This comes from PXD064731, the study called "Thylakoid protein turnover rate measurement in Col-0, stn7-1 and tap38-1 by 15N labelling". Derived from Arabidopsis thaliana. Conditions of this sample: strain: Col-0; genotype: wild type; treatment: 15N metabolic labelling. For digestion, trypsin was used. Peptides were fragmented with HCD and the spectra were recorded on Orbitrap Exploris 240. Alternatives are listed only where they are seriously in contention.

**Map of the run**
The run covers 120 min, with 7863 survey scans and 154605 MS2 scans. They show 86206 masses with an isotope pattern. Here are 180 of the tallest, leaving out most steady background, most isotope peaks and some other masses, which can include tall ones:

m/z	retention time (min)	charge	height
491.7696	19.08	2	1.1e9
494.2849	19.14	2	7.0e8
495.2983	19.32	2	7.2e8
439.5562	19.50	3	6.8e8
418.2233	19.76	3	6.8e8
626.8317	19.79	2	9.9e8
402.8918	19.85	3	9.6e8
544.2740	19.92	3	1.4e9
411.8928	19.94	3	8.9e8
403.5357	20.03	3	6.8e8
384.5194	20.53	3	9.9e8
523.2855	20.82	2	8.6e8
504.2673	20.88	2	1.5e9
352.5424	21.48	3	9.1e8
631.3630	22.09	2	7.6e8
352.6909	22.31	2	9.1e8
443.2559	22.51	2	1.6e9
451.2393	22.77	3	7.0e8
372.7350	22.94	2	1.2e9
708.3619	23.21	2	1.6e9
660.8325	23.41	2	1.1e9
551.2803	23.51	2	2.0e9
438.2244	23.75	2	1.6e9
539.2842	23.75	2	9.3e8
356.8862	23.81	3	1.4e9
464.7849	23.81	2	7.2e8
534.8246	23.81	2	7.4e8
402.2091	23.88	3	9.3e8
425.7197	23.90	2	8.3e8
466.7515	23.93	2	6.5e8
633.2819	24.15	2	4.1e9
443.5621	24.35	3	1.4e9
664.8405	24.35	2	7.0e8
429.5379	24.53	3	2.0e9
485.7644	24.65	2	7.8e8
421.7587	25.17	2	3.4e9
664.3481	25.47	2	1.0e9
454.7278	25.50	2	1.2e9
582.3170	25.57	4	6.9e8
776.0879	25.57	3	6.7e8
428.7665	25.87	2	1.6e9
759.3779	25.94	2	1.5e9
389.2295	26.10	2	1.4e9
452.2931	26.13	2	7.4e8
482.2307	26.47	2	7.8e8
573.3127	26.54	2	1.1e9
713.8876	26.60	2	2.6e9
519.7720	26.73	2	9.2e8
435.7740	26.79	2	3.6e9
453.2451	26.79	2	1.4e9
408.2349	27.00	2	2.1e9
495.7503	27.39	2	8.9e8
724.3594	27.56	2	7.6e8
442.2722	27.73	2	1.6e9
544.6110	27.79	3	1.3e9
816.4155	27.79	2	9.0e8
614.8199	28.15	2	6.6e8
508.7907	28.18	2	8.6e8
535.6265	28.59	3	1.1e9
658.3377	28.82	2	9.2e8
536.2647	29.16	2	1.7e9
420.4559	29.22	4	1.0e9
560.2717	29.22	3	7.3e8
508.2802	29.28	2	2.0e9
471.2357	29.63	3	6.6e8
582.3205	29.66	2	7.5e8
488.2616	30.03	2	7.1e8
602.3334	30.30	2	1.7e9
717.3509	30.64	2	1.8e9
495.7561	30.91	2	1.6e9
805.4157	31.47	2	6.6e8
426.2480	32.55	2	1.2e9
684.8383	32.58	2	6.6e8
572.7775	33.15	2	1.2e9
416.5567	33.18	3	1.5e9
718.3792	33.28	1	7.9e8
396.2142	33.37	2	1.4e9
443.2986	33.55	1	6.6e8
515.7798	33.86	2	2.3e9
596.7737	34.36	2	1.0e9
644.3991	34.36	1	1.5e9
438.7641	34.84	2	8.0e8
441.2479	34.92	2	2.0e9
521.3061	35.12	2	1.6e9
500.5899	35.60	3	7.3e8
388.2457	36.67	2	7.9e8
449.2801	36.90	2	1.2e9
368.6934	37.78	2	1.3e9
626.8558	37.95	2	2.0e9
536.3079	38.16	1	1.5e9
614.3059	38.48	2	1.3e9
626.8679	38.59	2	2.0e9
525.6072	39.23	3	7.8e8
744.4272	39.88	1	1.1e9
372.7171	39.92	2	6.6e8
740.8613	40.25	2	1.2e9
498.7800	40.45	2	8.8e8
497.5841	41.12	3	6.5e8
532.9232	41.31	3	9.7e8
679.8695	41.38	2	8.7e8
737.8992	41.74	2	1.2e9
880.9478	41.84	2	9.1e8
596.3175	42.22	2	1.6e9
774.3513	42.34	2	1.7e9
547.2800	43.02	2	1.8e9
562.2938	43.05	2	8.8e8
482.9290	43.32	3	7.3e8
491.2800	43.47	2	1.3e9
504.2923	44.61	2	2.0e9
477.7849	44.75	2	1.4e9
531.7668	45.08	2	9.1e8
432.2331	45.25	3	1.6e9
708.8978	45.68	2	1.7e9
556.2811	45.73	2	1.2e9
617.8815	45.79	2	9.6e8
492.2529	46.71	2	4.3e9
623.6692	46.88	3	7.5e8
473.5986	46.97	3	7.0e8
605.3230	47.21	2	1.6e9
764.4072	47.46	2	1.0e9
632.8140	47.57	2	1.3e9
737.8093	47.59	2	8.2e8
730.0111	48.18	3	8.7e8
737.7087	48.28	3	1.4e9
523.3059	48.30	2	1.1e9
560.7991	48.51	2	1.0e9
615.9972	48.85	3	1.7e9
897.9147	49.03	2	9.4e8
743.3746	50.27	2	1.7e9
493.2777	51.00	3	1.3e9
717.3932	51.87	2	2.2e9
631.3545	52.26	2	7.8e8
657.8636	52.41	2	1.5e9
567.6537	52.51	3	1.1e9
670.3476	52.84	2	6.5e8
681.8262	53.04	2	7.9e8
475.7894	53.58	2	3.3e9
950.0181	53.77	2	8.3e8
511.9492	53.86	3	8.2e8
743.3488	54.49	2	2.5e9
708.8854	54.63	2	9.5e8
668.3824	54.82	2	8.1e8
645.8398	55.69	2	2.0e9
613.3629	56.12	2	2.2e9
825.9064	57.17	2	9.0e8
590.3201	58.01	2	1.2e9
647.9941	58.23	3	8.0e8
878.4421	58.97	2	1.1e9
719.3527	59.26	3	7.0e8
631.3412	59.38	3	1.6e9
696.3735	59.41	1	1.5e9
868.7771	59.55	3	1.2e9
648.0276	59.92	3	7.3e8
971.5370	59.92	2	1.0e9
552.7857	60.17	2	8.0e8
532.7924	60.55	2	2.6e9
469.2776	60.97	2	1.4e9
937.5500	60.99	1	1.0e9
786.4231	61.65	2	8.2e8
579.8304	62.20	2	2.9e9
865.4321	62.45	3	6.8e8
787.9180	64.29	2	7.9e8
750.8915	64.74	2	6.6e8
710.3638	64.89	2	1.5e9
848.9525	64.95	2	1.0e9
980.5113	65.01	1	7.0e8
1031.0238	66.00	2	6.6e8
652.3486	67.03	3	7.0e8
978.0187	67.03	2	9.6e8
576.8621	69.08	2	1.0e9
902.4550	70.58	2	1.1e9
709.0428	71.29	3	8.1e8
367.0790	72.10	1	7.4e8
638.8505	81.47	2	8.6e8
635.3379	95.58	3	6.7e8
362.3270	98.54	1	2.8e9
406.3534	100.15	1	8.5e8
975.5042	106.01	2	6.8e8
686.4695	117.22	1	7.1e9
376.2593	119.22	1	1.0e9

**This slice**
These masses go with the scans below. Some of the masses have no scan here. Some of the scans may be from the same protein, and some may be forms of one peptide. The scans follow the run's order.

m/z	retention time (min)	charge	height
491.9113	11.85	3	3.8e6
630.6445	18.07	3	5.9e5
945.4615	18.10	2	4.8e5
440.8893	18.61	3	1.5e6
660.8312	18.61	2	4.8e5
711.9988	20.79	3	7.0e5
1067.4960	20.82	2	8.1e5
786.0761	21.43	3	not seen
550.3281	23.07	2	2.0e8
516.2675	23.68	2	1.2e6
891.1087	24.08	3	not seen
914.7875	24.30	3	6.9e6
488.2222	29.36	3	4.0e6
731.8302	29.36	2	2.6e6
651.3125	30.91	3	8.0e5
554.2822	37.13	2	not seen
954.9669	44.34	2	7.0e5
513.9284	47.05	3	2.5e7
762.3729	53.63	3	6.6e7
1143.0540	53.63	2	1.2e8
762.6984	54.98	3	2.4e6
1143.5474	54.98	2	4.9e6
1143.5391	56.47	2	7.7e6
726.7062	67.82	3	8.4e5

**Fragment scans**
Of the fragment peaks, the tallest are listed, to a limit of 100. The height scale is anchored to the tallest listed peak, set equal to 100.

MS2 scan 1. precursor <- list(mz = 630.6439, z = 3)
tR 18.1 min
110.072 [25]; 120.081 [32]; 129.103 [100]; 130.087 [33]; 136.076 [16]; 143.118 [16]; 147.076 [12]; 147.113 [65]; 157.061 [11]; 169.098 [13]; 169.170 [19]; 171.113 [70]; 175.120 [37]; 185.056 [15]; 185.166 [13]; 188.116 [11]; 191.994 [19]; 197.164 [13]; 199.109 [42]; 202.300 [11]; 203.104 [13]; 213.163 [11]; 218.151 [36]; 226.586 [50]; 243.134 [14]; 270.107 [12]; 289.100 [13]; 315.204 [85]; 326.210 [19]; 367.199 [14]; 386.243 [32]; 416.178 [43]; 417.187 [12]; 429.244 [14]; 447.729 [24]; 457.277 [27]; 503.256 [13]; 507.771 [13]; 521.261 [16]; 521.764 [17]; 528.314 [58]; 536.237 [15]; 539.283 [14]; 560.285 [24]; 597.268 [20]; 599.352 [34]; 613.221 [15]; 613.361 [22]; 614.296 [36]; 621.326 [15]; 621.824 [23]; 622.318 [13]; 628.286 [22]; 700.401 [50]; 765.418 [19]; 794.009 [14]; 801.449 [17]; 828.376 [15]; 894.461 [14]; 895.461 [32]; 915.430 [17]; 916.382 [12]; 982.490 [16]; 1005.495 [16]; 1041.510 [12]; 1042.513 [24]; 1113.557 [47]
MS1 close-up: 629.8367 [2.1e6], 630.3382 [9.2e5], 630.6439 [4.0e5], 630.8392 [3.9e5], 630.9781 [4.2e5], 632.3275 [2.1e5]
Shortlist:
* TPPATASSDSSSTTAAAAPAK (prob. 99%)
From: Photosystem I reaction center subunit IV B, chloroplastic (PSAE2, Q9S714)
Identified fragments:
129.10	y1-18
130.09	y1-17
147.11	y1
171.11	a2
199.11	b2
218.15	y2
315.20	y3
367.20	b4
386.24	y4
457.28	y5
528.31	y6
539.28	b6
599.35	y7
700.40	y8
801.45	y9
828.38	b9

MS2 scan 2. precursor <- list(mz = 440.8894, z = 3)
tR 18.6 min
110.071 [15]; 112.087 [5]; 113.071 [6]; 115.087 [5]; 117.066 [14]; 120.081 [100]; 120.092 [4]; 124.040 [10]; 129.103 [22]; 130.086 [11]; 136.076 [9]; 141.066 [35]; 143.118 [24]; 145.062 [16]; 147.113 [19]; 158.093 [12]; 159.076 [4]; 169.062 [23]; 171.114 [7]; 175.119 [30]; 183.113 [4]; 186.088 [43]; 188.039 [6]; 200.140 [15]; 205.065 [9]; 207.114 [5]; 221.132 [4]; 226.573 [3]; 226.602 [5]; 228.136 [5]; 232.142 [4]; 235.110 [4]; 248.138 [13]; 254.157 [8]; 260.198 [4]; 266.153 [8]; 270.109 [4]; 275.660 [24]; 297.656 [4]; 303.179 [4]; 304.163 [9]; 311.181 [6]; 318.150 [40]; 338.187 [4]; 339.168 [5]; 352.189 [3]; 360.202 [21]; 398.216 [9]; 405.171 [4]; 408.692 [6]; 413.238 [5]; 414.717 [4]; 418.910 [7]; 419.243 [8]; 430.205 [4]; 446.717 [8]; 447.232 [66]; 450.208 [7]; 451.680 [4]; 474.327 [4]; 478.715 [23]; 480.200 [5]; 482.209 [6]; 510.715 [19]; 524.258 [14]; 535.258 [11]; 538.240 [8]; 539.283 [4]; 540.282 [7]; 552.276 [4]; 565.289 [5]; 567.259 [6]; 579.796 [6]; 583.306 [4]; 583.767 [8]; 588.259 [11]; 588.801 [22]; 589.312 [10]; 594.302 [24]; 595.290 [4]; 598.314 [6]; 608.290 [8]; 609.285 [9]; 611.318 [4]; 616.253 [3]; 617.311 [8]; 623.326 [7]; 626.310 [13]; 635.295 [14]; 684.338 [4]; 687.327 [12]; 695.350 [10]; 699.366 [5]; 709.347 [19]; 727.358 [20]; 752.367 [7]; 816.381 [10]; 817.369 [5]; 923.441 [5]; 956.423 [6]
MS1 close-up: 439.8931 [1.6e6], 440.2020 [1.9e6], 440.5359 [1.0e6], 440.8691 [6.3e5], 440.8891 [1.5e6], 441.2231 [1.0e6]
Shortlist:
* SGPRPMTFSGQR (prob. 99%)
From: Peptidyl-prolyl cis-trans isomerase FKBP19, chloroplastic (FKBP19, Q9LYR5)
Identified fragments:
112.09	imm. R-17
117.07	a2
120.08	imm. F
145.06	b2
158.09	y1-17
175.12	y1
248.14	b5(2+)
297.66	y5(2+)
303.18	y2
360.20	y3
398.22	b4
430.21	y4-17
447.23	y4
540.28	y9(2+)
579.80	y10-18(2+)
583.31	int. PRPMT
588.80	y10(2+)
594.30	y5
598.31	a6
609.29	b6-17
617.31	y11(2+)
626.31	b6
695.35	y6
699.37	a7
709.35	b7-18
727.36	b7
923.44	y8

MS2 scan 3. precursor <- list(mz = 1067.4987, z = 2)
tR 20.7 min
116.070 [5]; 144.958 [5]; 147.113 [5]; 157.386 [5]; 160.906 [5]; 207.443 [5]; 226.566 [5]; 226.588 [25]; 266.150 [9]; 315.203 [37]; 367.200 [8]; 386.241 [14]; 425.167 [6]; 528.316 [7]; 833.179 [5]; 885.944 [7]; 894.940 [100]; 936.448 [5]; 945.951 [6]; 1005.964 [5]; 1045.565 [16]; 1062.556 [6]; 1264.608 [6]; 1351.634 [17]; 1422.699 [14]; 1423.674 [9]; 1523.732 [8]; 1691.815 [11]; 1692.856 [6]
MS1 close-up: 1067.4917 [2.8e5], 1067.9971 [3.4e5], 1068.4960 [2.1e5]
Compared with scan 1, the neutral mass is about 244.07 Da heavier. Shared peaks include scan 1's y1, y3, y4 and y6.
Shortlist:
* EDTPPATASSDSSSTTAAAAPAK (prob. 99%)
From: Photosystem I reaction center subunit IV B, chloroplastic (PSAE2, Q9S714)
Identified fragments:
147.11	y1
266.15	int. PPA
315.20	y3
367.20	int. TPPA
386.24	y4
425.17	b4-18
528.32	y6
885.94	y20-18(2+)
894.94	y20(2+)
936.45	y21-18(2+)
1062.56	y12
1264.61	y14
1351.63	y15
1523.73	y17
1691.82	y19

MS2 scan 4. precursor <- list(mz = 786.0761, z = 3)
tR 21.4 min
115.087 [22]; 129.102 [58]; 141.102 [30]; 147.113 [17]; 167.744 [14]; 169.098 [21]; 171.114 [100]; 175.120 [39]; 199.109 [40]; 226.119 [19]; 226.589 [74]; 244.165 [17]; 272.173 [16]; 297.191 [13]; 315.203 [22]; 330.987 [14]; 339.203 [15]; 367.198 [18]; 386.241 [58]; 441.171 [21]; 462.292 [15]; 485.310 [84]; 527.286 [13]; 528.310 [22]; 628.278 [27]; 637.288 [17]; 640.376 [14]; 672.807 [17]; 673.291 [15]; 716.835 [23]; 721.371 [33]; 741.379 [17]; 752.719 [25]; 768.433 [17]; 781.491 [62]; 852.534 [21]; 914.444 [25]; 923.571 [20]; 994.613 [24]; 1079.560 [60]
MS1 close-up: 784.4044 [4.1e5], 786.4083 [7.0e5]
Against scan 1, this peptide measures about 466.30 Da heavier. Recurring here: that scan's b2, b4 and y1. Shifted by that mass: scan 1's y3 to 781.49 (y8 here), y4 to 852.53 (y9 here), y5 to 923.57 (y10 here), y6 to 994.61 (y11 here).
Shortlist:
* TPPATASSDSSSTTAAAAPAKVPAAK (prob. 90%)
From: Photosystem I reaction center subunit IV B, chloroplastic (PSAE2, Q9S714)
Identified fragments:
129.10	y1-18
141.10	int. PA-28
147.11	y1
169.10	int. PA
171.11	a2
199.11	b2
297.19	int. PAK
339.20	a4
367.20	b4
386.24	y4
462.29	y10(2+)
485.31	y5
781.49	y8
852.53	y9
923.57	y10
994.61	y11
1079.56	y24(2+)

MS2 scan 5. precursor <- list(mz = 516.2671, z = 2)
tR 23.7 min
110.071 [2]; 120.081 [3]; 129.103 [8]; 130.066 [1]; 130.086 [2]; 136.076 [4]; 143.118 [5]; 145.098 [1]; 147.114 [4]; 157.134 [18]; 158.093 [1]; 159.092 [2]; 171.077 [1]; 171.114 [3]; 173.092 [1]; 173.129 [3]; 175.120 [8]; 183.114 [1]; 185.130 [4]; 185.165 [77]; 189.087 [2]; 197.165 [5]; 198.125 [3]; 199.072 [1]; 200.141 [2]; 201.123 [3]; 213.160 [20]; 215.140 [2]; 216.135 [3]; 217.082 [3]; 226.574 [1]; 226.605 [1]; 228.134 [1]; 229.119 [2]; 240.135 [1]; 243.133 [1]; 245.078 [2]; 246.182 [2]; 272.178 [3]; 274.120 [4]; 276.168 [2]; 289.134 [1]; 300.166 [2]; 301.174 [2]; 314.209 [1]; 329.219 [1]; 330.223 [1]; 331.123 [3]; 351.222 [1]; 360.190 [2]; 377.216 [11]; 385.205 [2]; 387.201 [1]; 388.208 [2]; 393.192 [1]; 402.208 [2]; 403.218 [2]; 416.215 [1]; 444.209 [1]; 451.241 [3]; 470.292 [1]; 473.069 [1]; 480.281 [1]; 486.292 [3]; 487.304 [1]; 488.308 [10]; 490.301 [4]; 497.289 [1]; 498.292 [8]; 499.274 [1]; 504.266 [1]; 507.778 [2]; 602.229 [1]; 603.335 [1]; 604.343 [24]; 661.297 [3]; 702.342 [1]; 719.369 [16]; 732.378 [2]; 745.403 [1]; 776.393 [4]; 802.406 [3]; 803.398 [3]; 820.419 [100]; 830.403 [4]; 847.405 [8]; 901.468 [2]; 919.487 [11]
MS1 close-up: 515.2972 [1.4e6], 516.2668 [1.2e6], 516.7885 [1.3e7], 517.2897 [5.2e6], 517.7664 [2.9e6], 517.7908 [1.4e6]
Shortlist:
* ALDEVEEVK (prob. 90%)
From: Photosystem I reaction center subunit IV B, chloroplastic (PSAE2, Q9S714)
Identified fragments:
129.10	y1-18
130.09	y1-17
147.11	y1
157.13	a2
185.13	b2
246.18	y2
504.27	y4
603.34	y5
732.38	y6
847.41	y7

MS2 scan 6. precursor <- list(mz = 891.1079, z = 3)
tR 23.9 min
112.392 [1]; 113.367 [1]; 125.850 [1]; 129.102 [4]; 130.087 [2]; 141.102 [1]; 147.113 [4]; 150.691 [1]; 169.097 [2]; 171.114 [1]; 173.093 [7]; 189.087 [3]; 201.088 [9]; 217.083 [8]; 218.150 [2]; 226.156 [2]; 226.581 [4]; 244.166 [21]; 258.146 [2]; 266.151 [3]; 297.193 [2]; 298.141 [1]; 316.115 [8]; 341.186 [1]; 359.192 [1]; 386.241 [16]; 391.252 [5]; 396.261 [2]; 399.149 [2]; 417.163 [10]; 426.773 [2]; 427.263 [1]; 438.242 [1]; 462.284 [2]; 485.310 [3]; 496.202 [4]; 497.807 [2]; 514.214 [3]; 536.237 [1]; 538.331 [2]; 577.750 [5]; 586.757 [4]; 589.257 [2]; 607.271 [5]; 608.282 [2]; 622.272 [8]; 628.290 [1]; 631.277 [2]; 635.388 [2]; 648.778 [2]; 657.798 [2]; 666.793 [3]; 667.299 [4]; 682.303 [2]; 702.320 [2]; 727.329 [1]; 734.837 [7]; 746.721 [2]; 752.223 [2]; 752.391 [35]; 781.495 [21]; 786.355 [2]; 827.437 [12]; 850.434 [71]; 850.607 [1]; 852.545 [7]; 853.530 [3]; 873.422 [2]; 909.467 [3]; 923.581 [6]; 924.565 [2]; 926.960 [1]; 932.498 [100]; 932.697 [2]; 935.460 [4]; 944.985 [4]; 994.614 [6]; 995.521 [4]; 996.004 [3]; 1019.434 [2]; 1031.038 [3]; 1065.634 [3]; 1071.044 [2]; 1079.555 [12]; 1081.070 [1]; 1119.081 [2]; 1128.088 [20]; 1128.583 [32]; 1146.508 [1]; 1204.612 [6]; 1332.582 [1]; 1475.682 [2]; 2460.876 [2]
Compared with scan 4, the neutral mass is about 315.10 Da heavier. Shared peaks include scan 4's y4, y5, y8, y9, y10, y10(2+), y11 and y24(2+). Shifted by that mass: scan 4's b2 to 514.21 (b5 here), b4 to 682.30 (b7 here).
Shortlist:
* AEDTPPATASSDSSSTTAAAAPAKVPAAK (prob. 99%)
From: Photosystem I reaction center subunit IV B, chloroplastic (PSAE2, Q9S714)
Identified fragments:
129.10	y1-18
130.09	y1-17
147.11	y1
173.09	a2
201.09	b2
218.15	y2
266.15	int. PPA
297.19	int. PAK
316.12	b3
341.19	int. PATA
386.24	y4
391.25	y8(2+)
396.26	int. PAKV
399.15	b4-18
417.16	b4
426.77	y9(2+)
462.28	y10(2+)
485.31	y5
496.20	b5-18
497.81	y11(2+)
514.21	b5
682.30	b7
781.50	y8
852.55	y9
909.47	y20(2+)
923.58	y10
944.99	y21(2+)
994.61	y11
995.52	y22(2+)
1031.04	y23(2+)
1065.63	y12
1071.04	y24-17(2+)
1079.56	y24(2+)
1119.08	y25-18(2+)
1128.09	y25(2+)
1128.58	y25(2+) M+1

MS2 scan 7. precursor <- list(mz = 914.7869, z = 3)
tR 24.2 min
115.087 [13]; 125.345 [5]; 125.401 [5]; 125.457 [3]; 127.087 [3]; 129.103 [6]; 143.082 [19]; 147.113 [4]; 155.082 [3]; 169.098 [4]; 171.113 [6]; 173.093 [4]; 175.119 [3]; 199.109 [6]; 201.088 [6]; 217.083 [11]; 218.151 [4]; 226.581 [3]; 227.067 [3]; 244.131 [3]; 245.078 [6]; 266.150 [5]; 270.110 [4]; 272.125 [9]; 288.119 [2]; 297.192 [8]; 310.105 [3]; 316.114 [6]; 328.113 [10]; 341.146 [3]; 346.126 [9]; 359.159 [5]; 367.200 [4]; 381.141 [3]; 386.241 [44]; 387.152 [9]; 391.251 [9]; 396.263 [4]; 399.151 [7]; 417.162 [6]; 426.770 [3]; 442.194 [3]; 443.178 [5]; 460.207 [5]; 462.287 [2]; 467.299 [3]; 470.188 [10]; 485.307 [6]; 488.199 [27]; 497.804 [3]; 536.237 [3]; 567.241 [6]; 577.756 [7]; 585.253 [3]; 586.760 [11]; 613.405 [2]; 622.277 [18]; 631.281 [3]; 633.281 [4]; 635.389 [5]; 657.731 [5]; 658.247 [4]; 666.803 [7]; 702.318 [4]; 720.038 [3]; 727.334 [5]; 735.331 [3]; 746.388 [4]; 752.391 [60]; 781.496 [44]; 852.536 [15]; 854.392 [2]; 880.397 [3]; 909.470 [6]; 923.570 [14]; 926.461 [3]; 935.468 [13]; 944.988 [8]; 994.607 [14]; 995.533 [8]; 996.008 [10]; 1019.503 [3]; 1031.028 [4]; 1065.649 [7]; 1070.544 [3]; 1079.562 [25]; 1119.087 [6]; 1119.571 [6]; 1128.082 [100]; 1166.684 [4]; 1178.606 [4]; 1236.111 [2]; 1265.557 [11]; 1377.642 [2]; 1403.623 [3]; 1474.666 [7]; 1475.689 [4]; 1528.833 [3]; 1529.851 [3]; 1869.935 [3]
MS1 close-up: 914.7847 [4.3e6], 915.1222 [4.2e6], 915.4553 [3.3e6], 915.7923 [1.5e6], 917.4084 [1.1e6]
Against scan 6, the neutral mass is about 71.04 Da heavier. Shared peaks include that scan's y11, y11(2+), y12, y20(2+), y21(2+), y23(2+), y24(2+) and y25(2+). Moved by the same mass: that scan's b2 to 272.13 (b3 here), b3 to 387.15 (b4 here), b4 to 488.20 (b5 here), b5 to 585.25 (b6 here).
Shortlist:
* AAEDTPPATASSDSSSTTAAAAPAKVPAAK (prob. 99%)
From: Photosystem I reaction center subunit IV B, chloroplastic (PSAE2, Q9S714)
Identified fragments:
115.09	a2
129.10	y1-18
143.08	b2
147.11	y1
155.08	int. AT-18
169.10	int. PA
171.11	int. TP-28
173.09	int. AT
199.11	int. TP
201.09	int. AE
217.08	int. DT
218.15	y2
227.07	int. ED-18
244.13	a3
245.08	int. ED
266.15	int. PPA
272.13	b3
297.19	int. PAK
316.11	int. AED
328.11	int. EDT-18
346.13	int. EDT
359.16	a4
367.20	int. TPPA
386.24	y4
387.15	b4
391.25	y8(2+)
396.26	int. PAKV
417.16	int. AEDT
426.77	y9(2+)
443.18	int. EDTP
460.21	a5
462.29	y10(2+)
470.19	b5-18
485.31	y5
488.20	b5
497.80	y11(2+)
567.24	b6-18
585.25	b6
613.41	y6
735.33	b8-18
781.50	y8
852.54	y9
854.39	b9
909.47	y20(2+)
923.57	y10
944.99	y21(2+)
994.61	y11
1031.03	y23(2+)
1065.65	y12
1070.54	y24-18(2+)
1079.56	y24(2+)
1119.09	y25-18(2+)
1119.57	y25-17(2+)
1128.08	y25(2+)
1166.68	y13
1178.61	y26(2+)
1236.11	y27(2+)
1528.83	y17

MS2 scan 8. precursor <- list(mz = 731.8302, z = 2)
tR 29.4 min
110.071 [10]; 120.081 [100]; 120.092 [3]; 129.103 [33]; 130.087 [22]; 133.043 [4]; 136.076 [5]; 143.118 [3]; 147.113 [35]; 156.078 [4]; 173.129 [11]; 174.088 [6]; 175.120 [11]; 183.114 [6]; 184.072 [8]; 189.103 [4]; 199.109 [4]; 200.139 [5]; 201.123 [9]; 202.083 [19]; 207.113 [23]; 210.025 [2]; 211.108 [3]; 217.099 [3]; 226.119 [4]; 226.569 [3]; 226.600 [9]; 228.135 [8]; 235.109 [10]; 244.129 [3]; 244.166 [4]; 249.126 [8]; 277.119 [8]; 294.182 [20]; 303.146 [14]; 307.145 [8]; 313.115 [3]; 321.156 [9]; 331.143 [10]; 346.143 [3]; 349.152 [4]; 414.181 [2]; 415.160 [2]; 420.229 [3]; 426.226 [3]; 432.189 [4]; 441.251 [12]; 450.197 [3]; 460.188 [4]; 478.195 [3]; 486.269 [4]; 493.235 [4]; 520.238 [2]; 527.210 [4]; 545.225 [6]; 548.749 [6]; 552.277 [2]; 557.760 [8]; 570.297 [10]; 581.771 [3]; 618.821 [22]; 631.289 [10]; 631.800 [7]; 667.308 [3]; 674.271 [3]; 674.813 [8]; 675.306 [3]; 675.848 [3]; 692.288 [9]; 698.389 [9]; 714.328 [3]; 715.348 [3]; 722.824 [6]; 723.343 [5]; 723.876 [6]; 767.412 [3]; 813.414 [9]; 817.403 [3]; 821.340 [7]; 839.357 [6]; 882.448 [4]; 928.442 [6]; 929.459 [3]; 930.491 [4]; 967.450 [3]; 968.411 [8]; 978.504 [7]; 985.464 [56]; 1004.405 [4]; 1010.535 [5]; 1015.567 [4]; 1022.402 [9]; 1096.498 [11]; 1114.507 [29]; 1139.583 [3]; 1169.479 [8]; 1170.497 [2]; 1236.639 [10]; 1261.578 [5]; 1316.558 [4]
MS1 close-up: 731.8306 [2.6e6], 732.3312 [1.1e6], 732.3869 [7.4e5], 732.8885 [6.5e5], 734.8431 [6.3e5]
Shortlist:
* GGSFEGDDKEFFK (prob. 99%)
From: Peptidyl-prolyl cis-trans isomerase FKBP19, chloroplastic (FKBP19, Q9LYR5)
Identified fragments:
120.08	imm. F
129.10	y1-18
130.09	y1-17
147.11	y1
174.09	a3
184.07	b3-18
202.08	b3
207.11	int. SF-28
217.10	int. SF-18
235.11	int. SF
244.13	int. DK
249.13	int. FE-28
277.12	int. FE
294.18	y2
321.16	a4
331.14	b4-18
349.15	b4
441.25	y3
450.20	a5
460.19	b5-18
478.20	b5
493.24	y8(2+)
520.24	int. DKEF
548.75	y9-18(2+)
552.28	y4-18
557.76	y9(2+)
570.30	y4
631.29	y10(2+)
674.81	y11(2+)
698.39	y5
722.82	p-18(2+)
813.41	y6
928.44	y7
967.45	y8-18
985.46	y8
1004.41	b10-18
1022.40	b10
1096.50	y9-18
1114.51	y9
1169.48	b11
1261.58	y10
1316.56	b12

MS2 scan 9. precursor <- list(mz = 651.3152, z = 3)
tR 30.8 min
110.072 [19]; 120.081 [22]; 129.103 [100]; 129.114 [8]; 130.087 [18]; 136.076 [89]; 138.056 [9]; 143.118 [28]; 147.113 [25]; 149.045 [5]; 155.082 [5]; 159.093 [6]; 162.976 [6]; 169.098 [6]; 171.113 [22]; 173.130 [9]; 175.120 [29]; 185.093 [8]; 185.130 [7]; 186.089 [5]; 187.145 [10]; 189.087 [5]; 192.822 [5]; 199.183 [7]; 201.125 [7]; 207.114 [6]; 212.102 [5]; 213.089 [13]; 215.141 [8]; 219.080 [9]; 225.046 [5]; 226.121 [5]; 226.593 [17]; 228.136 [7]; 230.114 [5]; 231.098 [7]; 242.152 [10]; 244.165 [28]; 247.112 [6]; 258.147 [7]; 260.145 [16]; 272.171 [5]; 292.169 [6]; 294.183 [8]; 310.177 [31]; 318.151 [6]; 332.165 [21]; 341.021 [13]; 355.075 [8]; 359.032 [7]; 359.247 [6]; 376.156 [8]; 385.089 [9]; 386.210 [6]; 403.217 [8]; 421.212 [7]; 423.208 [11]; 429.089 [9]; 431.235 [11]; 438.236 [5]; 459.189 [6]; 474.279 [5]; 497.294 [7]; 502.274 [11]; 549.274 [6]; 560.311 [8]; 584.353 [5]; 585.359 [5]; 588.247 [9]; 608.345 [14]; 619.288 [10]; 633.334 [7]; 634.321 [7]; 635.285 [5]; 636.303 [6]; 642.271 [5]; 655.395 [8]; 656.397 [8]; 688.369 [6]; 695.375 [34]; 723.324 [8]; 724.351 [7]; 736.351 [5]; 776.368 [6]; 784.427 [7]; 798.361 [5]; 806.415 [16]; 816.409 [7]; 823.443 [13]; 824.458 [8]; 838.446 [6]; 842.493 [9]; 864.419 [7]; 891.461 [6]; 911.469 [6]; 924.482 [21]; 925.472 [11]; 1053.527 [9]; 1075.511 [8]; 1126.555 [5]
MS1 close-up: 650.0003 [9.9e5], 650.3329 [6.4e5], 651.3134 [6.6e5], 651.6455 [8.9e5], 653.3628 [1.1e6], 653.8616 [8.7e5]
Shortlist:
* MKYPDYTETQSGLQYK (prob. 99%)
From: Peptidyl-prolyl cis-trans isomerase FKBP19, chloroplastic (FKBP19, Q9LYR5)
Identified fragments:
129.10	y1-18
130.09	y1-17
136.08	imm. Y
147.11	y1
258.15	int. SGL
260.15	b2
292.17	y2-18
310.18	y2
318.15	b5(2+)
403.22	y7-18(2+)
421.21	y3-17
423.21	b3
438.24	y3
608.35	y5
635.29	b5
695.38	y6
798.36	b6
806.42	y7-17
823.44	y7
924.48	y8
1053.53	y9

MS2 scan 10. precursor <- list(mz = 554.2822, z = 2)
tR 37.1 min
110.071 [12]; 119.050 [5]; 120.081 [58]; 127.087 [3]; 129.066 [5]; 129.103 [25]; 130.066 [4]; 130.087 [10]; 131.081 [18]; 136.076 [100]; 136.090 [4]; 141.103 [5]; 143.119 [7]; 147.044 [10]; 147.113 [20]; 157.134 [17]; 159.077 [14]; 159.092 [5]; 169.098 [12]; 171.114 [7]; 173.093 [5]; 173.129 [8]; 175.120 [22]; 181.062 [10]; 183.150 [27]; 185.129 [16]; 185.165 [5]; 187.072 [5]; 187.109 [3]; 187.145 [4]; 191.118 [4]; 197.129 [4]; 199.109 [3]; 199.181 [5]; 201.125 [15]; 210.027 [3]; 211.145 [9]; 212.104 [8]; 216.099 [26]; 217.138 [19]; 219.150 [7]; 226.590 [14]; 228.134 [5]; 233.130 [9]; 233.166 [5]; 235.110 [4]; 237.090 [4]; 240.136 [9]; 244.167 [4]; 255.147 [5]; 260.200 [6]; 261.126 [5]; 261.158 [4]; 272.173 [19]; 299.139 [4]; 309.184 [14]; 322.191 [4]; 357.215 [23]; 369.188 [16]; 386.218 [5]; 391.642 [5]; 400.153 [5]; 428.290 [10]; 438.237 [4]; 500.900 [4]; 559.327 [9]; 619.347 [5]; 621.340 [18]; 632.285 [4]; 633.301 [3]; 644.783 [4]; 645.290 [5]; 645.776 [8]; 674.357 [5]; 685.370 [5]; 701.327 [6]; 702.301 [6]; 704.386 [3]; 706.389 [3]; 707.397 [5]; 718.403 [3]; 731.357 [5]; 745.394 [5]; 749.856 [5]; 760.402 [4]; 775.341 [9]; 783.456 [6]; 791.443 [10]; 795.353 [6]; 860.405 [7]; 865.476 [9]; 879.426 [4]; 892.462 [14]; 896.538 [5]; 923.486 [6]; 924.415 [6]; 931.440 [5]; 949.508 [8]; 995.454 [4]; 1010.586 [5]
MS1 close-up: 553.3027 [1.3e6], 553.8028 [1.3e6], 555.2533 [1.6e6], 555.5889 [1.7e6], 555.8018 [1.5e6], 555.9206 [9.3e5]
Shortlist:
* SQFADMPALK (prob. 99%)
From: Peptidyl-prolyl cis-trans isomerase FKBP19, chloroplastic (FKBP19, Q9LYR5)
Identified fragments:
120.08	imm. F
129.10	y1-18
130.09	y1-17
147.11	y1
216.10	b2
260.20	y2
428.29	y4
559.33	y5
674.36	y6
745.39	y7
892.46	y8

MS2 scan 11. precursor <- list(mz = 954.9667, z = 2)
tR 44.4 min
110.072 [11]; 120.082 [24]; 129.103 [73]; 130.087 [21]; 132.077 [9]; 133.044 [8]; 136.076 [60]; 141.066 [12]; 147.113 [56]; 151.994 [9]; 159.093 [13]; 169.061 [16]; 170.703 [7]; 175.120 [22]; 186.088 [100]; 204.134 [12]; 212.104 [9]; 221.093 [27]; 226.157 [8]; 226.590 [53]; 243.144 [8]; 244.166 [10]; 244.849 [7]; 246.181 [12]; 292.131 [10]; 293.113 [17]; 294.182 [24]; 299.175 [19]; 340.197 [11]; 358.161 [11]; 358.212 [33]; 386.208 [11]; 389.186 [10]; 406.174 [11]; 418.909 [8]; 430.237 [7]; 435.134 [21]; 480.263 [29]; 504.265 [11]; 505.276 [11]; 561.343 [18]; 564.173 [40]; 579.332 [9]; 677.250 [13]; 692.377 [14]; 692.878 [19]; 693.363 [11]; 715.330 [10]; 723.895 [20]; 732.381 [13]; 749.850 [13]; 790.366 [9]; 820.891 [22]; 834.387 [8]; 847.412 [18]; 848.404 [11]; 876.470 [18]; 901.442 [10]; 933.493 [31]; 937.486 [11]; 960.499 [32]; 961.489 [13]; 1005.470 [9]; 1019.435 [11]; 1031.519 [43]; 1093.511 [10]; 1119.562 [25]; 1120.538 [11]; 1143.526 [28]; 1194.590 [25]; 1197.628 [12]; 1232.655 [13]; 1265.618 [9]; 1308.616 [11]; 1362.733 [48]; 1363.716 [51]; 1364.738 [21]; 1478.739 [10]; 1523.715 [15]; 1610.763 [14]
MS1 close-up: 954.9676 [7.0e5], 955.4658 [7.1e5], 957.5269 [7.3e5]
Compared with scan 5, this peptide measures about 877.40 Da heavier. Recurring here: that scan's y1, y2, y4, y6 and y7.
Shortlist:
* ANISTNNYALDEVEEVK (prob. 99%)
From: Photosystem I reaction center subunit IV B, chloroplastic (PSAE2, Q9S714)
Identified fragments:
129.10	y1-18
130.09	y1-17
136.08	imm. Y
147.11	y1
169.06	b2-17
186.09	b2
246.18	y2
299.18	b3
358.16	int. LDE
358.21	a4
386.21	b4
504.27	y4
715.33	b7
732.38	y6
847.41	y7
960.50	y8
1031.52	y9
1194.59	y10
1308.62	y11
1523.72	y13
1610.76	y14

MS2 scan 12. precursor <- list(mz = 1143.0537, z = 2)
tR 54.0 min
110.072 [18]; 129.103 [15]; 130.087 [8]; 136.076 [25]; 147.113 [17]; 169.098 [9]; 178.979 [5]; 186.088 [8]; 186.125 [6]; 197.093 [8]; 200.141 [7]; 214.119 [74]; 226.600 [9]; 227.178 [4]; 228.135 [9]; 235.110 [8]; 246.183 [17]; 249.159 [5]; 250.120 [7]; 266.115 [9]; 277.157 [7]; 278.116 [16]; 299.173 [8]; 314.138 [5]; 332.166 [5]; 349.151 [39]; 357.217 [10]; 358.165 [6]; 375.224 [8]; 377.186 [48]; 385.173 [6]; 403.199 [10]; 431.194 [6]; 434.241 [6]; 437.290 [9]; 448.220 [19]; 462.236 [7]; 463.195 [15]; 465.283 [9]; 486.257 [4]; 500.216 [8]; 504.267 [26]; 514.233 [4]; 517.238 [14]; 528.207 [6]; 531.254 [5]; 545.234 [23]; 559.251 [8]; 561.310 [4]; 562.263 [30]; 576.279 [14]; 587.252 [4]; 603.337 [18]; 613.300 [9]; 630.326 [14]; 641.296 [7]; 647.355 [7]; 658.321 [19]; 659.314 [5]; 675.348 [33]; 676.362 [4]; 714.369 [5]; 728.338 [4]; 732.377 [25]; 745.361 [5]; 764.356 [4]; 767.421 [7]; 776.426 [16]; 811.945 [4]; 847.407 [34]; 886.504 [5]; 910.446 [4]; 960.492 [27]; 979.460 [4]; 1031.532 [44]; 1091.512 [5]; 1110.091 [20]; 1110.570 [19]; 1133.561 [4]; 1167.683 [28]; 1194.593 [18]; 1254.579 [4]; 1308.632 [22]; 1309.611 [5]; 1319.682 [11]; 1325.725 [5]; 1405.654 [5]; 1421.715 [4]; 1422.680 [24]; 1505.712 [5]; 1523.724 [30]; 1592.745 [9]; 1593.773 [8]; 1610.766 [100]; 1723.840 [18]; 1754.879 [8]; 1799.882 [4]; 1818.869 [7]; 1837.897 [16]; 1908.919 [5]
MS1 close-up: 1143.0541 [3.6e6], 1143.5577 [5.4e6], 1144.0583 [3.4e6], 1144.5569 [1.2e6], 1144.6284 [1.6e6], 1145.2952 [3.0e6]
Relative to scan 11, this peptide measures about 376.17 Da heavier. Shared peaks include scan 11's y6, y7, y8, y9, y10, y11, y13 and y14. Moved by the same mass: scan 11's b2 to 562.26 (b5 here), b3 to 675.35 (b6 here), b7 to 1091.51 (b10 here).
Shortlist:
* VNYANISTNNYALDEVEEVK (prob. 99%)
From: Photosystem I reaction center subunit IV B, chloroplastic (PSAE2, Q9S714)
Identified fragments:
129.10	y1-18
130.09	y1-17
136.08	imm. Y
147.11	y1
186.09	int. AN
186.13	a2
197.09	b2-17
200.14	int. NI-28
214.12	b2
228.14	int. NI
235.11	int. YA
246.18	y2
250.12	int. NY-28
278.12	int. NY
299.17	int. ANI
349.15	int. NYA
357.22	y3-18
358.17	int. LDE
375.22	y3
377.19	b3
431.19	b4-17
448.22	b4
462.24	int. YANI
463.20	int. NYAN
486.26	y4-18
504.27	y4
545.23	b5-17
562.26	b5
603.34	y5
647.36	a6
658.32	b6-17
675.35	b6
714.37	y6-18
732.38	y6
745.36	b7-17
847.41	y7
910.45	y16-18(2+)
960.49	y8
1031.53	y9
1091.51	b10
1194.59	y10
1254.58	b11
1308.63	y11
1405.65	y12-17
1422.68	y12
1505.71	y13-18
1523.72	y13
1592.75	y14-18
1610.77	y14
1723.84	y15
1837.90	y16
1908.92	y17

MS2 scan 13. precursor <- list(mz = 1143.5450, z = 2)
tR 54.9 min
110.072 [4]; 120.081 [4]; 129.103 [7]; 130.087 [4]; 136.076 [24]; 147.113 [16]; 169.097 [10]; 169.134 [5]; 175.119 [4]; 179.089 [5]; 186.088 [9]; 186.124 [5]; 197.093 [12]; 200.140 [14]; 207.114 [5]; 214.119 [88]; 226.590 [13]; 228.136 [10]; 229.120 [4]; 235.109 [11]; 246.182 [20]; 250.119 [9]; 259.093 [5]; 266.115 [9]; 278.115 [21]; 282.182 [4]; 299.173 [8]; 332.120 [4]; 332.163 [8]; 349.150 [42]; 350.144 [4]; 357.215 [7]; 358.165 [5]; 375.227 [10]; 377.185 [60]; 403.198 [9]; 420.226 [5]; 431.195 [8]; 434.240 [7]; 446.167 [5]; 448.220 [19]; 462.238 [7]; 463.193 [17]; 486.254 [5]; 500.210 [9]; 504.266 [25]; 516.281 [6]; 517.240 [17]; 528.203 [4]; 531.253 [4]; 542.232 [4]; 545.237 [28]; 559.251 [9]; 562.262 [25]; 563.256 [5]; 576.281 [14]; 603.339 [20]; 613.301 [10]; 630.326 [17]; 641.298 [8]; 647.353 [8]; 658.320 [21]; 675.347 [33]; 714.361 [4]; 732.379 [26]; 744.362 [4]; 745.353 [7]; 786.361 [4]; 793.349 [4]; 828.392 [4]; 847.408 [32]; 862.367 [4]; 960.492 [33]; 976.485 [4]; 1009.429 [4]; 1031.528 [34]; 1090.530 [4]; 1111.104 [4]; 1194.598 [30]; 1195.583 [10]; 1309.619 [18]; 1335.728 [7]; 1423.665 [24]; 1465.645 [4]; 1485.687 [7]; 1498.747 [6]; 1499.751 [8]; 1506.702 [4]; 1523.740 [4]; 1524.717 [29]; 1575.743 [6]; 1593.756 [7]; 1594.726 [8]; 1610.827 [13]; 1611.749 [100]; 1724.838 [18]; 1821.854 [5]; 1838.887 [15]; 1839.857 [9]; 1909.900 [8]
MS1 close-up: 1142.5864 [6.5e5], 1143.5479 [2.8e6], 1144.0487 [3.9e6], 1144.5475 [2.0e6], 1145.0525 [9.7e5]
Compared with scan 12, the neutral mass is about 0.98 Da heavier. Shared peaks include scan 12's y3, y4, y5, y6, y7, y8, y9 and y10. Shifted by that mass: that scan's y11 to 1309.62, y12 to 1423.67, y13 to 1524.72, y14 to 1611.75, y15 to 1724.84.
Shortlist:
* VNYANISTNN(+0.98)YALDEVEEVK (prob. 95%)
From: Photosystem I reaction center subunit IV B, chloroplastic (PSAE2, Q9S714)
Identified fragments:
129.10	y1-18
130.09	y1-17
136.08	imm. Y
147.11	y1
186.09	int. AN
186.12	a2
197.09	b2-17
200.14	int. NI-28
207.11	int. YA-28
214.12	b2
228.14	int. NI
229.12	int. LD
235.11	int. YA
246.18	y2
250.12	int. NY-28
259.09	int. EE
278.12	int. NY
299.17	int. ANI
349.15	int. NYA
357.22	y3-18
358.17	int. LDE
375.23	y3
377.19	b3
420.23	a4
431.20	b4-17
448.22	b4
462.24	int. YANI
463.19	int. NYAN
486.25	y4-18
504.27	y4
545.24	b5-17
562.26	b5
603.34	y5
647.35	a6
658.32	b6-17
675.35	b6
714.36	y6-18
732.38	y6
744.36	b7-18
745.35	b7-17
847.41	y7
960.49	y8
1031.53	y9
1194.60	y10
1309.62	y11
1423.67	y12
1506.70	y13-18
1524.72	y13
1593.76	y14-18
1594.73	y14-17
1611.75	y14
1724.84	y15
1821.85	y16-17
1838.89	y16
1909.90	y17

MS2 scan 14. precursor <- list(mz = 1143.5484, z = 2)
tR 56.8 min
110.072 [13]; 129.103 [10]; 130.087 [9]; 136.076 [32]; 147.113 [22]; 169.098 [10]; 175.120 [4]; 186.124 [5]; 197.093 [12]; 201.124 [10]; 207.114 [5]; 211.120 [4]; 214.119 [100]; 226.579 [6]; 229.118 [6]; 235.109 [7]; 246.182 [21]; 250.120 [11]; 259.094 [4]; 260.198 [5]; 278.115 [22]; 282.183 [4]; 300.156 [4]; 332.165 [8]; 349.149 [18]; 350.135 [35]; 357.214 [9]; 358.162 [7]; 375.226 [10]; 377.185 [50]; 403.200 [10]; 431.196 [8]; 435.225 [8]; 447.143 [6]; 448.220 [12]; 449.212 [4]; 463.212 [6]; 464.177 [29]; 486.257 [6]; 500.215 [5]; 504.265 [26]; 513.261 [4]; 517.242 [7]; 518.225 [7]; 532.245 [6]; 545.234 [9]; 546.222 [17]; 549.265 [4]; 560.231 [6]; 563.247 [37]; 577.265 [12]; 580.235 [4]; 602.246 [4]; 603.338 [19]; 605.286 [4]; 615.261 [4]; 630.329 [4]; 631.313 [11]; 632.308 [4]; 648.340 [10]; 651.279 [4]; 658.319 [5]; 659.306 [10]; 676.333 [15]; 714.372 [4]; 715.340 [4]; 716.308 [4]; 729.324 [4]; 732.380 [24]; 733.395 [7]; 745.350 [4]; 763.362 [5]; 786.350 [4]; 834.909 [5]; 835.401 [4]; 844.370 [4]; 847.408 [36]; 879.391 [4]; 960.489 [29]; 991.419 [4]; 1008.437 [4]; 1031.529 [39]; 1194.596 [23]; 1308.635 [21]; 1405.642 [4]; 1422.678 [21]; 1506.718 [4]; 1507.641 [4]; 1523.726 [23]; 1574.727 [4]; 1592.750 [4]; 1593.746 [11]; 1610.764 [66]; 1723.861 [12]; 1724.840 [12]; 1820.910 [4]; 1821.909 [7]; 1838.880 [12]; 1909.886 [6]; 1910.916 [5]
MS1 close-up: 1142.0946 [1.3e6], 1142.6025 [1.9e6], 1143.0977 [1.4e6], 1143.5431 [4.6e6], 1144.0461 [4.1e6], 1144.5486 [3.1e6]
The same precursor as scan 13, but 2 min later. A modification may sit on another residue here, which would move the fragments between the two sites. Shared peaks include scan 13's y4, y5, y6, y7, y8, y9, y10 and y16.
Shortlist:
* VNYAN(+0.98)ISTNNYALDEVEEVK (prob. 99%)
From: Photosystem I reaction center subunit IV B, chloroplastic (PSAE2, Q9S714)
Identified fragments:
129.10	y1-18
130.09	y1-17
136.08	imm. Y
147.11	y1
186.12	a2
197.09	b2-17
201.12	int. IS
207.11	int. YA-28
214.12	b2
229.12	int. N(+0.98)I
235.11	int. YA
246.18	y2
250.12	int. NY-28
259.09	int. EE
278.12	int. NY
300.16	int. AN(+0.98)I
349.15	int. NYA
350.14	int. YAN(+0.98)
357.21	y3-18
358.16	int. LDE
375.23	y3
377.19	b3
431.20	b4-17
448.22	b4
464.18	int. NYAN(+0.98)
486.26	y4-18
504.27	y4
545.23	b5-18
546.22	b5-17
563.25	b5
603.34	y5
648.34	a6
658.32	b6-18
659.31	b6-17
676.33	b6
714.37	y6-18
732.38	y6
745.35	b7-18
763.36	b7
847.41	y7
960.49	y8
1031.53	y9
1194.60	y10
1308.64	y11
1405.64	y12-17
1422.68	y12
1523.73	y13
1592.75	y14-18
1593.75	y14-17
1610.76	y14
1838.88	y16

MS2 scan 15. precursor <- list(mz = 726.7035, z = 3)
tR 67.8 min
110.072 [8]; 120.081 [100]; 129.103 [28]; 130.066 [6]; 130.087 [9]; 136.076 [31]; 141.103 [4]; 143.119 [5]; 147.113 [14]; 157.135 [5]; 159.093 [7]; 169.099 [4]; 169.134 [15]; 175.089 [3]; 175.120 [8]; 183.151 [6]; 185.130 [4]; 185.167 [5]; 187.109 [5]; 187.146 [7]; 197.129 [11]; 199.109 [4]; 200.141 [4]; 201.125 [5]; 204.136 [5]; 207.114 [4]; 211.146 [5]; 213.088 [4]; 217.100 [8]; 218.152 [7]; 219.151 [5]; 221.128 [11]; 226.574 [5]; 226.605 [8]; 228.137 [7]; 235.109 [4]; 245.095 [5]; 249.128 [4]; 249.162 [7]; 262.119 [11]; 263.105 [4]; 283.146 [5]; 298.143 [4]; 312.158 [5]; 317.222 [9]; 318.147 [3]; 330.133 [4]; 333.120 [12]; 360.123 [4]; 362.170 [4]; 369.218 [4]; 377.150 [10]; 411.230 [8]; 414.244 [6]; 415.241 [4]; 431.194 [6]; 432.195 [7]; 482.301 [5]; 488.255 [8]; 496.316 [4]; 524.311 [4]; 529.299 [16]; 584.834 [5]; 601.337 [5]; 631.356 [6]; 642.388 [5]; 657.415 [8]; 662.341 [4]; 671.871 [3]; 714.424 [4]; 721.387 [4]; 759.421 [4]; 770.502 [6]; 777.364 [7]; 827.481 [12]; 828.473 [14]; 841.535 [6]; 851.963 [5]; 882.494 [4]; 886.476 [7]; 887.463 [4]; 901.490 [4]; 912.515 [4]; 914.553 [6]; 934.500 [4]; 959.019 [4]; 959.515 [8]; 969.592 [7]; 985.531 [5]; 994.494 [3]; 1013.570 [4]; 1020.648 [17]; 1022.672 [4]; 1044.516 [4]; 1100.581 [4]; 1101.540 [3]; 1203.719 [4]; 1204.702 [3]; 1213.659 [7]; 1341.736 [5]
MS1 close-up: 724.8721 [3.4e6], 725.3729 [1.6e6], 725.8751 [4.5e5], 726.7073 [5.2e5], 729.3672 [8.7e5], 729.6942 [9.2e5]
Shortlist:
* FNDVDFVKLDVDELPDVAK (prob. 99%)
From: Thioredoxin H2 (TRX2, Q38879)
Identified fragments:
120.08	imm. F
129.10	y1-18
130.09	y1-17
147.11	y1
200.14	y2-18
201.13	y2-17
218.15	y2
245.10	b2-17
262.12	b2
312.16	int. PDV
317.22	y3
330.13	int. DVD
360.12	b3-17
377.15	b3
414.24	y4-18
529.30	y5
642.39	y6
851.96	y15(2+)
886.48	y8
901.49	y16(2+)
959.02	y17(2+)
959.52	y17(2+) M+1
985.53	y9
1213.66	y11
1341.74	y12

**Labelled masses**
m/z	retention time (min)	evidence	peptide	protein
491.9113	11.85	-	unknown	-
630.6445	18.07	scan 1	TPPATASSDSSSTTAAAAPAK	PSAE2
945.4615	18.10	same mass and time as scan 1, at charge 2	TPPATASSDSSSTTAAAAPAK	PSAE2
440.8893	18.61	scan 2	SGPRPMTFSGQR	FKBP19
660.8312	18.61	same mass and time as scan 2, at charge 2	SGPRPMTFSGQR	FKBP19
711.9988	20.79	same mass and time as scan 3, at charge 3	EDTPPATASSDSSSTTAAAAPAK	PSAE2
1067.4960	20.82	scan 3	EDTPPATASSDSSSTTAAAAPAK	PSAE2
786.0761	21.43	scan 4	TPPATASSDSSSTTAAAAPAKVPAAK	PSAE2
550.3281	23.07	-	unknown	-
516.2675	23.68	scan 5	ALDEVEEVK	PSAE2
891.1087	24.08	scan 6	AEDTPPATASSDSSSTTAAAAPAKVPAAK	PSAE2
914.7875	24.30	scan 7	AAEDTPPATASSDSSSTTAAAAPAKVPAAK	PSAE2
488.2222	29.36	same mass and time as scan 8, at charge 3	GGSFEGDDKEFFK	FKBP19
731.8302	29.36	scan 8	GGSFEGDDKEFFK	FKBP19
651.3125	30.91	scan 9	MKYPDYTETQSGLQYK	FKBP19
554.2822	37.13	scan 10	SQFADMPALK	FKBP19
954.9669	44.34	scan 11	ANISTNNYALDEVEEVK	PSAE2
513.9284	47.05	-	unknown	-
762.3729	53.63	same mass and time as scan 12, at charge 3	VNYANISTNNYALDEVEEVK	PSAE2
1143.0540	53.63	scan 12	VNYANISTNNYALDEVEEVK	PSAE2
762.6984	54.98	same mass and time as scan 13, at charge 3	VNYANISTNN(+0.98)YALDEVEEVK	PSAE2
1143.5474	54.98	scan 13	VNYANISTNN(+0.98)YALDEVEEVK	PSAE2
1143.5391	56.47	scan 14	VNYAN(+0.98)ISTNNYALDEVEEVK	PSAE2
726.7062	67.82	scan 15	FNDVDFVKLDVDELPDVAK	TRX2

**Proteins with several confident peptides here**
- Scans 1, 3, 4, 5, 6, 7, 11, 12, 13 and 14: 8 peptides of Photosystem I reaction center subunit IV B, chloroplastic (PSAE2, Q9S714). These scans cover residues 47-76 and 126-145 of its 145 residues.
- Scans 2, 8, 9 and 10: 4 peptides of Peptidyl-prolyl cis-trans isomerase FKBP19, chloroplastic (FKBP19, Q9LYR5). These scans cover residues 89-98, 107-122, 162-174 and 217-228 of its 256 residues.